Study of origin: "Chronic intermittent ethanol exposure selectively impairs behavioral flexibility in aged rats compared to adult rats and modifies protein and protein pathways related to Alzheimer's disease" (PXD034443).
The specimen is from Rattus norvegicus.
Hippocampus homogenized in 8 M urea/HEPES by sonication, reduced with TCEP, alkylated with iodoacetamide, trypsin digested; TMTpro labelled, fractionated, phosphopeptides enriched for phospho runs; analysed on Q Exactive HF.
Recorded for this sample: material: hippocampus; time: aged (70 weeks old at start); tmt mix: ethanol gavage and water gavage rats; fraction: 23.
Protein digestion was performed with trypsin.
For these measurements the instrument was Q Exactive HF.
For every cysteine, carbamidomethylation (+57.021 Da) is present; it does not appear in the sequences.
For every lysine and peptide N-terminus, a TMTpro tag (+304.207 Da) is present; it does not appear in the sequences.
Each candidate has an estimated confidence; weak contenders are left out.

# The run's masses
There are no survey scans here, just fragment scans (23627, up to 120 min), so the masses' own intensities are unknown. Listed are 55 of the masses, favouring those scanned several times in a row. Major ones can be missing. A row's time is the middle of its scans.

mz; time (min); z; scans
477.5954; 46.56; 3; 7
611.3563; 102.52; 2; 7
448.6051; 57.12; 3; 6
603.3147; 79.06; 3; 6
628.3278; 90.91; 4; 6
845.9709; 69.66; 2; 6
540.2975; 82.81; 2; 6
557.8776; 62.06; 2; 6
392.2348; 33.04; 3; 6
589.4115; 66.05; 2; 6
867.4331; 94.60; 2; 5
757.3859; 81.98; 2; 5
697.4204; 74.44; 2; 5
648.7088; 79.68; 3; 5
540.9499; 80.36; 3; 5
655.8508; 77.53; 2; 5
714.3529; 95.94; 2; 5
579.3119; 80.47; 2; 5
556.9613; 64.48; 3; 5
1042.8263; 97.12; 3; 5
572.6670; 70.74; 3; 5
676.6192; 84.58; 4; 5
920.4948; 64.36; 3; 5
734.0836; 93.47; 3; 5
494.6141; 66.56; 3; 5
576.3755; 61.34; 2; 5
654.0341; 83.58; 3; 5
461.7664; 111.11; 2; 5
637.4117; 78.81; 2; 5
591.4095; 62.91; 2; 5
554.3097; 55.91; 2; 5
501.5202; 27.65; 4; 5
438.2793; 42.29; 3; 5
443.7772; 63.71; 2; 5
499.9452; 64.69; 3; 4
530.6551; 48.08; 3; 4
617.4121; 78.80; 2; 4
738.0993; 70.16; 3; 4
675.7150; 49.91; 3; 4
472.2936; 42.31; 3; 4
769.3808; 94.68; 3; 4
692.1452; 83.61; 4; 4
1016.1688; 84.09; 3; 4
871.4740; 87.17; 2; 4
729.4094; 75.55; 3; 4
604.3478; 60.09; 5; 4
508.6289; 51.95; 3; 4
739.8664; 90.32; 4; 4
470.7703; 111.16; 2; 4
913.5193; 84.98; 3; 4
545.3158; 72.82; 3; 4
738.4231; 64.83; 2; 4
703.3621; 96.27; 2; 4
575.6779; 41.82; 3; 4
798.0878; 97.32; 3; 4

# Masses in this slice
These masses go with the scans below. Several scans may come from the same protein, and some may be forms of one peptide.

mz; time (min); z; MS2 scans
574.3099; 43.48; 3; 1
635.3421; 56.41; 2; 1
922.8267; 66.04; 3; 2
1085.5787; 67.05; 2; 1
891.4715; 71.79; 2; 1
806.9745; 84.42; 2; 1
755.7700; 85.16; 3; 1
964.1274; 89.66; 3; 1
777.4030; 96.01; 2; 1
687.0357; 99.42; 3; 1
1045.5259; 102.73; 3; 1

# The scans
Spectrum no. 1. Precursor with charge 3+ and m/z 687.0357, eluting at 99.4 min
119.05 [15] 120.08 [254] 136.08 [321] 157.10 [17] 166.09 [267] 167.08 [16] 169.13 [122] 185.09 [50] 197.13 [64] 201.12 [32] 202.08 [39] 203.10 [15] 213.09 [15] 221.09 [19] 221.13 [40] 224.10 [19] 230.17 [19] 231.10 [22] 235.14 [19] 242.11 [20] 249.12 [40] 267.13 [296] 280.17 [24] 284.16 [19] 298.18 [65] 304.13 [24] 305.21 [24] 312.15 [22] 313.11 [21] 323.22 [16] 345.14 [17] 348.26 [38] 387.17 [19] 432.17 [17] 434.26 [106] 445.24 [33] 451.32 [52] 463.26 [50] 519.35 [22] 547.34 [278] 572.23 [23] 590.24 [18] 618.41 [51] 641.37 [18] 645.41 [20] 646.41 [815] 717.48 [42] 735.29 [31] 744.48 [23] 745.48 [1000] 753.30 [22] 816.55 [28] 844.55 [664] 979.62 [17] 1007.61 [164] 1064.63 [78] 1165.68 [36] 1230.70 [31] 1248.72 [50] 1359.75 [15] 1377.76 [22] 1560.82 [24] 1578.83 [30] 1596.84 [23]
Peak labels:
- 166.09: y(1)
- 267.13: y(2)
- 463.26: y(4)
- 434.26: b(1)
- 547.34: b(2)
- 646.41: b(3)
- 745.48: b(4)
- 844.55: b(5)
- 1007.61: b(6)
- 1064.63: b(7)
- 1165.68: b(8)
- 1596.84: b(12)
- 249.12: y(2)-H2O
- 445.24: y(4)-H2O
- 1248.72: b(9)-H2O
- 1377.76: b(10)-H2O
- 1578.83: b(12)-H2O
- 519.35: a(2)
- 618.41: a(3)
- 717.48: a(4)
- 816.55: a(5)
- 979.62: a(6)
- 157.10: SP-CO internal
- 167.08: SP-H2O internal
- 169.13: PV-CO internal
- 185.09: SP internal
- 197.13: PV internal
- 201.12: VT internal
- 202.08: NS internal
- 203.10: TT internal
- 213.09: TE-H2O internal
- 221.09: YG internal
- 231.10: TE internal
- 280.17: PVT-H2O internal
- 284.16: SPV internal
- 298.18: PVT internal
- 345.14: TEN internal
- 432.17: TENS internal
- 120.08: immonium F
- 136.08: immonium Y
- 305.21: intact tag
Ranked matches:
* ELVVVYGTTENSPVTF	99%

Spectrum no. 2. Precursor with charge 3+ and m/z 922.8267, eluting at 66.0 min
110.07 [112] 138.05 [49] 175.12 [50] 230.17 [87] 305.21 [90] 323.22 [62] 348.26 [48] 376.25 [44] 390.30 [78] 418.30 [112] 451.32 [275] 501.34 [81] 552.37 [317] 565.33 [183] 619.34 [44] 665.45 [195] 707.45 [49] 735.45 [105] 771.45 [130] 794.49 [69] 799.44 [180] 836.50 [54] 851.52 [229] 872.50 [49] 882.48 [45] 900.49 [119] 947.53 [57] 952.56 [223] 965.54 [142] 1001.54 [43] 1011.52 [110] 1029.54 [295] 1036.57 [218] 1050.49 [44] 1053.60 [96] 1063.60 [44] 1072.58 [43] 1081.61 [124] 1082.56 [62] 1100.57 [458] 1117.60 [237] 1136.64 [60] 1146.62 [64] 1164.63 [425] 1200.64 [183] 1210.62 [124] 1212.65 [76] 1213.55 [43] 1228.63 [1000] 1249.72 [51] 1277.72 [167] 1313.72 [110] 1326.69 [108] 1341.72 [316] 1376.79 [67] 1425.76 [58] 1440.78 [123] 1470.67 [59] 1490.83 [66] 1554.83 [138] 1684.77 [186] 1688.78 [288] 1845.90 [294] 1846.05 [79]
Peak labels:
- 451.32: y(1)
- 552.37: y(2)
- 665.45: y(3)
- 794.49: y(4)
- 851.52: y(5)
- 952.56: y(6)
- 1081.61: y(7)
- 1212.65: y(8)
- 1326.69: y(9)
- 1425.76: y(10)
- 418.30: b(1)
- 565.33: b(2)
- 799.44: b(4)
- 900.49: b(5)
- 1029.54: b(6)
- 1100.57: b(7)
- 1228.63: b(8)
- 1341.72: b(9)
- 1440.78: b(10)
- 1554.83: b(11)
- 1063.60: y(7)-H2O
- 501.34: b(2)-CH4SO
- 735.45: b(4)-CH4SO
- 836.50: b(5)-CH4SO
- 882.48: b(5)-H2O
- 965.54: b(6)-CH4SO
- 1011.52: b(6)-H2O
- 1036.57: b(7)-CH4SO
- 1082.56: b(7)-H2O
- 1164.63: b(8)-CH4SO
- 1210.62: b(8)-H2O
- 1277.72: b(9)-CH4SO
- 1376.79: b(10)-CH4SO
- 1490.83: b(11)-CH4SO
- 390.30: a(1)
- 771.45: a(4)
- 872.50: a(5)
- 1001.54: a(6)
- 1072.58: a(7)
- 1200.64: a(8)
- 1313.72: a(9)
- 110.07: immonium H
- 305.21: intact tag
Ranked matches:
* IM(+15.99)PHTEAQIVNMETGELTK	99%

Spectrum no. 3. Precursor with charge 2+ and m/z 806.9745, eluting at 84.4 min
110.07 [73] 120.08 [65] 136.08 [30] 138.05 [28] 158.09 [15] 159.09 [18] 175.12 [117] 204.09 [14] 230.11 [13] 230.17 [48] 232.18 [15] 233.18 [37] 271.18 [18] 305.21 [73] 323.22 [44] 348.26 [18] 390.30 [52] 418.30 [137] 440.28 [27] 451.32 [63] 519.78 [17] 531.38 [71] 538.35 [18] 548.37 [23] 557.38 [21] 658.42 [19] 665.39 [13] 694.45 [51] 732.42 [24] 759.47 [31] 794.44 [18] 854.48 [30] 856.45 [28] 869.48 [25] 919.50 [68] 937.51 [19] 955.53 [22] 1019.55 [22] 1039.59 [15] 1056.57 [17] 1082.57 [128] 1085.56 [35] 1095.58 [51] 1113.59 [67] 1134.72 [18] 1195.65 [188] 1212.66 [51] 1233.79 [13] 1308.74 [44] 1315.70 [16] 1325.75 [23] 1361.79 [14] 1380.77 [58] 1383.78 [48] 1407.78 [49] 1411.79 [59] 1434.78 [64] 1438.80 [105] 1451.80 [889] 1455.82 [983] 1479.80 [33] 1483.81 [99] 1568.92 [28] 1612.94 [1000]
Peak labels:
- 175.12: y(1)
- 557.38: y(5)
- 658.42: y(6)
- 759.47: y(7)
- 919.50: y(8)
- 1082.57: y(9)
- 1195.65: y(10)
- 418.30: b(1)
- 531.38: b(2)
- 694.45: b(3)
- 854.48: b(4)
- 955.53: b(5)
- 1056.57: b(6)
- 1113.59: b(7)
- 1212.66: b(8)
- 1325.75: b(9)
- 158.09: y(1)-NH3
- 271.18: y(2)-NH3
- 937.51: b(5)-H2O
- 1095.58: b(7)-H2O
- 390.30: a(1)
- 1612.94: p
- 136.08: immonium Y
- 305.21: intact tag
Ranked matches:
* LLYCTTGVLLR	99%

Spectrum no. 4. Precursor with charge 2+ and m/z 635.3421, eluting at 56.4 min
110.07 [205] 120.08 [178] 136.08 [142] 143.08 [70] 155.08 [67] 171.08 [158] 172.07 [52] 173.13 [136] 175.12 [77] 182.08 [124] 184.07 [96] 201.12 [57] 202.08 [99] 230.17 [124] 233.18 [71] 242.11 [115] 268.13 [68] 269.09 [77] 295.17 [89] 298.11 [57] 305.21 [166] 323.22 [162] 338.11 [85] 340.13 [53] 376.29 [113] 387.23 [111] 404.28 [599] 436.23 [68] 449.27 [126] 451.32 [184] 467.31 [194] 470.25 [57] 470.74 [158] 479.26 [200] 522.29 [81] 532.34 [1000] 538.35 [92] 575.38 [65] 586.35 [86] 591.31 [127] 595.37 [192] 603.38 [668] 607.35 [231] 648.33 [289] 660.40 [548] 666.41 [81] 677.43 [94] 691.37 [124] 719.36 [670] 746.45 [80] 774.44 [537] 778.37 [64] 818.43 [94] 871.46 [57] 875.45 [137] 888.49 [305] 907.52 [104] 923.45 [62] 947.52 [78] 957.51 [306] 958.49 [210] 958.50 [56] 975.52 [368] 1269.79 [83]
Peak labels:
- 182.08: y(1)
- 295.17: y(2)
- 404.28: b(1)
- 532.34: b(2)
- 603.38: b(3)
- 660.40: b(4)
- 774.44: b(5)
- 888.49: b(6)
- 975.52: b(7)
- 586.35: b(3)-NH3
- 871.46: b(6)-NH3
- 957.51: b(7)-H2O
- 958.49: b(7)-NH3
- 376.29: a(1)
- 575.38: a(3)
- 746.45: a(5)
- 947.52: a(7)
- 172.07: GN internal
- 173.13: SL-CO internal
- 184.07: NS-H2O internal
- 201.12: SL internal
- 202.08: NS internal
- 136.08: immonium Y
- 305.21: intact tag
Ranked matches:
* VQAGNNSLY	99%

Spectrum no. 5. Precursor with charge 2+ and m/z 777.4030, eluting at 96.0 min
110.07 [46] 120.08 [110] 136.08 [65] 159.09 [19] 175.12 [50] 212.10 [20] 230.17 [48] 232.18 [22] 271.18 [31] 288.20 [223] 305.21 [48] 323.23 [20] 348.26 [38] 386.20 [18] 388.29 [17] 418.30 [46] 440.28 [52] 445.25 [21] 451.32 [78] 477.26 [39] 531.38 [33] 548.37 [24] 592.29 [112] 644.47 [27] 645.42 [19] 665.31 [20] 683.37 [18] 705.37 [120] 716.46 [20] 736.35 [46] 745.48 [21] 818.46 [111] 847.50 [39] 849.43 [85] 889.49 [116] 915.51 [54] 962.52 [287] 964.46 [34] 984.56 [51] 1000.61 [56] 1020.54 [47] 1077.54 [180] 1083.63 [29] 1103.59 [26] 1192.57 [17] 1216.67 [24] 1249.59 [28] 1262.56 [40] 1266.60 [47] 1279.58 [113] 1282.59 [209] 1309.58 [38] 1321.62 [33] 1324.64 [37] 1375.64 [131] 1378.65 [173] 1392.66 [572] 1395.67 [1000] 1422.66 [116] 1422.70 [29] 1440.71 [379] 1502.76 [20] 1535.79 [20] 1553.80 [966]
Peak labels:
- 288.20: y(2)
- 665.31: y(5)
- 736.35: y(6)
- 849.43: y(7)
- 962.52: y(8)
- 1077.54: y(9)
- 1192.57: y(10)
- 477.26: b(2)
- 592.29: b(3)
- 705.37: b(4)
- 818.46: b(5)
- 889.49: b(6)
- 1020.54: b(7)
- 1266.60: b(9)
- 1422.70: b(10)
- 271.18: y(2)-NH3
- 386.20: y(3)-NH3
- 1553.80: p
- 305.21: intact tag
Ranked matches:
* GDDLLAMMDRL	99%
Probably mixed in: LIIGQNGILSTPAVSCIIR (3+, m/z 777.13): y(1) 175.12, b(2) 531.38, b(3) 644.47, y(8) 915.51, b(7) 1000.61, y(10) 1103.59, y(11) 1216.67

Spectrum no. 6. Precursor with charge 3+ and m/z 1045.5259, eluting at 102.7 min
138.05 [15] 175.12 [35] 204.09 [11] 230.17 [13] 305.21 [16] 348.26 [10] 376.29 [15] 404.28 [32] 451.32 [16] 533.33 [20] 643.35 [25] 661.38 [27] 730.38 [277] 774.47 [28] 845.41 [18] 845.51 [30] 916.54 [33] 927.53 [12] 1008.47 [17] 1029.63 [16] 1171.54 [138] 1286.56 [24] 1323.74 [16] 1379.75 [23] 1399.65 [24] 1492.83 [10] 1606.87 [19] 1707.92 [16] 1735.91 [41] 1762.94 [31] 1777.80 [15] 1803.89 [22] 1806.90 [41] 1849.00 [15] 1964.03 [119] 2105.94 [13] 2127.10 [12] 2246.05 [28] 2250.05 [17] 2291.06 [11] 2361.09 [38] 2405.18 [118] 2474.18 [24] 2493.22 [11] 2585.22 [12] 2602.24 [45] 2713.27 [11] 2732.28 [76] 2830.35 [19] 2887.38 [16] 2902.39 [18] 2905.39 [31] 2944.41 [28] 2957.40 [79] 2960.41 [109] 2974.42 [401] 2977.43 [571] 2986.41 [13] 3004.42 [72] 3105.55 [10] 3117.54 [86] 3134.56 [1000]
Peak labels:
- 175.12: y(1)
- 643.35: y(6)
- 730.38: y(7)
- 845.41: y(8)
- 1008.47: y(9)
- 1171.54: y(10)
- 1286.56: y(11)
- 1399.65: y(12)
- 2105.94: y(18)
- 2361.09: y(21)
- 2474.18: y(22)
- 2602.24: y(23)
- 404.28: b(1)
- 533.33: b(2)
- 661.38: b(3)
- 774.47: b(4)
- 845.51: b(5)
- 916.54: b(6)
- 1029.63: b(7)
- 1379.75: b(10)
- 1492.83: b(11)
- 1606.87: b(12)
- 1735.91: b(13)
- 1849.00: b(14)
- 1964.03: b(15)
- 2127.10: b(16)
- 2405.18: b(18)
- 2585.22: y(23)-NH3
- 2713.27: y(24)-H2O
- 376.29: a(1)
- 1707.92: a(13)
- 3134.56: p
- 305.21: intact tag
Ranked matches:
* VEQIAAIAQELNELDYYDSPSVNAR plus a sodium ion in place of a proton (+21.982 Da), site not determined	90%

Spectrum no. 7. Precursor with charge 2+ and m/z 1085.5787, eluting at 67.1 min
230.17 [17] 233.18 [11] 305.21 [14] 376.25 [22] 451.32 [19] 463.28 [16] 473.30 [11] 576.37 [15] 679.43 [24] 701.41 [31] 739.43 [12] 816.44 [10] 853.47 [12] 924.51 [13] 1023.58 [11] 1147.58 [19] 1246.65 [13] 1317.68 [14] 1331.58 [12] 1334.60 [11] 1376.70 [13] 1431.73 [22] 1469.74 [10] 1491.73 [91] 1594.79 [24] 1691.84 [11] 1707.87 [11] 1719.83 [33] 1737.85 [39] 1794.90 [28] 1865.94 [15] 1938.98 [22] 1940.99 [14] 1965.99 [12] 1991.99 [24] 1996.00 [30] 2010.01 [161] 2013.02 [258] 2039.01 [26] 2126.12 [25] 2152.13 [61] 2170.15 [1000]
Peak labels:
- 451.32: y(1)
- 679.43: y(3)
- 1147.58: y(7)
- 1246.65: y(8)
- 1317.68: y(9)
- 1431.73: y(10)
- 1594.79: y(11)
- 1707.87: y(12)
- 1794.90: y(13)
- 376.25: b(1)
- 463.28: b(2)
- 576.37: b(3)
- 739.43: b(4)
- 853.47: b(5)
- 924.51: b(6)
- 1023.58: b(7)
- 1376.70: b(10)
- 1491.73: b(11)
- 1719.83: b(13)
- 1691.84: a(13)
- 2170.15: p
- 305.21: intact tag
Ranked matches:
* ASLYNAVTTEDVEK plus a sodium ion in place of a proton (+21.982 Da), site not determined	90%

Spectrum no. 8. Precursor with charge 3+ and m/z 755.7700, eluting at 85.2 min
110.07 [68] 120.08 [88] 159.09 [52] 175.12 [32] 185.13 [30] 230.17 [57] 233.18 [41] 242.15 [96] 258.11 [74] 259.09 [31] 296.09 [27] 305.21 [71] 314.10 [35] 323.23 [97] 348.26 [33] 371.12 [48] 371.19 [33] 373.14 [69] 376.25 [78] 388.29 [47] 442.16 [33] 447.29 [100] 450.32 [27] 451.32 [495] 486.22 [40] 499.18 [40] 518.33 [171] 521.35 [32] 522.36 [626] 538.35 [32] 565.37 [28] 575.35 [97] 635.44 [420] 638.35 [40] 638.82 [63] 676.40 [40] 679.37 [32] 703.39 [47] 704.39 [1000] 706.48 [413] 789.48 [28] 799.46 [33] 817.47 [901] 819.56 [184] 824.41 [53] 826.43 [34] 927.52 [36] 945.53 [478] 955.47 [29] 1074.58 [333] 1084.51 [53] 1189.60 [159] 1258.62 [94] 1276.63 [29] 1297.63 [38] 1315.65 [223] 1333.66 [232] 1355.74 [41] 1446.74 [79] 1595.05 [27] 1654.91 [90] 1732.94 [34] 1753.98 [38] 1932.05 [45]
Peak labels:
- 451.32: y(1)
- 522.36: y(2)
- 635.44: y(3)
- 706.48: y(4)
- 819.56: y(5)
- 376.25: b(1)
- 447.29: b(2)
- 518.33: b(3)
- 575.35: b(4)
- 704.39: b(5)
- 817.47: b(6)
- 945.53: b(7)
- 1074.58: b(8)
- 1189.60: b(9)
- 1276.63: b(10)
- 1333.66: b(11)
- 1446.74: b(12)
- 799.46: b(6)-H2O
- 927.52: b(7)-H2O
- 1258.62: b(10)-H2O
- 1315.65: b(11)-H2O
- 348.26: a(1)
- 676.40: a(5)
- 789.48: a(6)
- 185.13: LA internal
- 242.15: LQ internal
- 258.11: QE internal
- 371.19: ELQ internal
- 373.14: QED internal
- 486.22: LQED internal
- 305.21: intact tag
Ranked matches:
* AAAGELQEDSGLLALAK	99%

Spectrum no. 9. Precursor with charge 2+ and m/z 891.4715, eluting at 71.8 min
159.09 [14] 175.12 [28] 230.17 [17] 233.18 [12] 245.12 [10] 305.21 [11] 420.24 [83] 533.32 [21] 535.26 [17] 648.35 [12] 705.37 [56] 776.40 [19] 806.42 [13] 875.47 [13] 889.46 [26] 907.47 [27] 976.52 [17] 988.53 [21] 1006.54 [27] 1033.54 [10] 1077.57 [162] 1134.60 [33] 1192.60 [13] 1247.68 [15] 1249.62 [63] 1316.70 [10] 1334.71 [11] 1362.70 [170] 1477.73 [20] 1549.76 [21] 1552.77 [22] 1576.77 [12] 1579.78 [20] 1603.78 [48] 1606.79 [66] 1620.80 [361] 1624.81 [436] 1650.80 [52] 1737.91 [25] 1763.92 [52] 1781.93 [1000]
Peak labels:
- 175.12: y(1)
- 535.26: y(4)
- 648.35: y(5)
- 776.40: y(6)
- 875.47: y(7)
- 976.52: y(8)
- 1077.57: y(9)
- 1192.60: y(10)
- 1249.62: y(11)
- 1362.70: y(12)
- 420.24: b(1)
- 533.32: b(2)
- 705.37: b(4)
- 806.42: b(5)
- 907.47: b(6)
- 1006.54: b(7)
- 1134.60: b(8)
- 1247.68: b(9)
- 1334.71: b(10)
- 245.12: y(2)-NH3
- 889.46: b(6)-H2O
- 988.53: b(7)-H2O
- 1316.70: b(10)-H2O
- 1781.93: p
- 159.09: immonium W
- 305.21: intact tag
Ranked matches:
* DIGDTTVQLSWSR	99%

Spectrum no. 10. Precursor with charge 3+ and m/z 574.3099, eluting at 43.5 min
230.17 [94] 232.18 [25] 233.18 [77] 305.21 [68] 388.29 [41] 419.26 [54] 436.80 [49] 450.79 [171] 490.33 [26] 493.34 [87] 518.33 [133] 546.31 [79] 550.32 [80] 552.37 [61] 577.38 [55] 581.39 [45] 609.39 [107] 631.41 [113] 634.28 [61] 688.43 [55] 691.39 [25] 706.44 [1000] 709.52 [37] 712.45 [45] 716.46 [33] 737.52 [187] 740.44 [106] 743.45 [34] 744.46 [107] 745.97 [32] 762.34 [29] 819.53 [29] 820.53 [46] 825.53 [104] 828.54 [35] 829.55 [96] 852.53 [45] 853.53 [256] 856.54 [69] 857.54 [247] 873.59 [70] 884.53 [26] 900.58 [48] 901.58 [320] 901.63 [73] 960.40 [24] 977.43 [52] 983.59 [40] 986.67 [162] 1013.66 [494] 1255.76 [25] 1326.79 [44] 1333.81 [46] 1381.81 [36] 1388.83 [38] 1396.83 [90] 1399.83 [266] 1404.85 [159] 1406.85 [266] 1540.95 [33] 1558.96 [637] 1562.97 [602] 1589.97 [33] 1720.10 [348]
Peak labels:
- 634.28: y(5)
- 762.34: y(6)
- 977.43: y(8)
- 419.26: b(1)
- 518.33: b(2)
- 631.41: b(3)
- 960.40: y(8)-NH3
- 490.33: a(2)
- 305.21: intact tag
Ranked matches:
* NVLINTQSENER	90%

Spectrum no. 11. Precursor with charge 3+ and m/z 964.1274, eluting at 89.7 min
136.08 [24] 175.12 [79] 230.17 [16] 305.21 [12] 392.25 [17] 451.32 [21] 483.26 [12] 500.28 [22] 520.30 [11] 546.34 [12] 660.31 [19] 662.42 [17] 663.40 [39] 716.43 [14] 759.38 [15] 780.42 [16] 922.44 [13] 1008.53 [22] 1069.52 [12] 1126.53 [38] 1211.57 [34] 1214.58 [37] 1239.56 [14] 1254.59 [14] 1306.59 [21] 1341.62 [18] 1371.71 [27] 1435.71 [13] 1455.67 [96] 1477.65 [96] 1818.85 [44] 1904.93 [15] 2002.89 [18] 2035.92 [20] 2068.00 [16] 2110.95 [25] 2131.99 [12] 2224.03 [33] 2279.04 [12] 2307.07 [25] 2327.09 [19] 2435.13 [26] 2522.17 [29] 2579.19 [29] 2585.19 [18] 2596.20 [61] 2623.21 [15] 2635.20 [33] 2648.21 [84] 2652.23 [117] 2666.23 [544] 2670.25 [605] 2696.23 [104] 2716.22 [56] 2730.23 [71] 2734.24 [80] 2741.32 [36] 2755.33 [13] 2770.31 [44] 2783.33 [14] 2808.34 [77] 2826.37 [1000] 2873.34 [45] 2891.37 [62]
Peak labels:
- 175.12: y(1)
- 500.28: y(4)
- 660.31: y(5)
- 759.38: y(6)
- 922.44: y(7)
- 1069.52: y(8)
- 1126.53: y(9)
- 1254.59: y(10)
- 1341.62: y(11)
- 1455.67: y(12)
- 1818.85: y(15)
- 2110.95: y(17)
- 2224.03: y(18)
- 392.25: b(1)
- 520.30: b(2)
- 780.42: b(4)
- 1435.71: b(9)
- 2131.99: b(15)
- 483.26: y(4)-NH3
- 2307.07: y(19)-CH4SO
- 2435.13: y(20)-CH4SO
- 716.43: b(4)-CH4SO
- 1008.53: b(6)-CH4SO
- 1371.71: b(9)-CH4SO
- 1904.93: b(14)-CH4SO
- 2068.00: b(15)-CH4SO
- 2327.09: b(17)-CH4SO
- 136.08: immonium Y
- 305.21: intact tag
Ranked matches:
* SQM(+15.99)IYEIIDNSQGFYVCPVER + a sodium ion in place of a proton (+21.982 Da) (site open)	40%

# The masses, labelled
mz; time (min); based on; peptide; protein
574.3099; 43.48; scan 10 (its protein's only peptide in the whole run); NVLINTQSENER; Bicd2 (rests on one peptide)
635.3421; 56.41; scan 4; VQAGNNSLY; Psat1
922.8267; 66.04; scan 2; IM(+15.99)PHTEAQIVNMETGELTK; Acsf2
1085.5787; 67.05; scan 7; ASLYNAVTTEDVEK with a sodium ion in place of a proton (+21.982 Da); the site is not settled; Psat1
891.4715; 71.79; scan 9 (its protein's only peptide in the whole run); DIGDTTVQLSWSR; Cntn2 (rests on one peptide)
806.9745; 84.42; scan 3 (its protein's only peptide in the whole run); LLYCTTGVLLR; Dhx57 (rests on one peptide)
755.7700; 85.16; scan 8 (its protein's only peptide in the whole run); AAAGELQEDSGLLALAK; Efhd1 (rests on one peptide)
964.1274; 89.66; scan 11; SQM(+15.99)IYEIIDNSQGFYVCPVER, carrying a sodium ion in place of a proton (+21.982 Da) at an undetermined site (only a guess); Psat1, if the peptide is right
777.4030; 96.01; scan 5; GDDLLAMMDRL; Oscp1
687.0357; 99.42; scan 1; ELVVVYGTTENSPVTF; Acsf2
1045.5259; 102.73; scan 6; VEQIAAIAQELNELDYYDSPSVNAR and a sodium ion in place of a proton (+21.982 Da), position not fixed by the fragments; Actn1

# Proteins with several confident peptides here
- Scans 1 and 2: 2 peptides of Medium-chain acyl-CoA ligase ACSF2, mitochondrial (Acsf2, Q499N5). These scans cover residues 403-418 and 436-454 of its 615 residues.
- Scans 4 and 7: 2 peptides of Phosphoserine aminotransferase (Psat1, A0A0G2KAC0). These scans cover residues 232-240 and 343-356 of its 370 residues. Scan 11 may belong here too.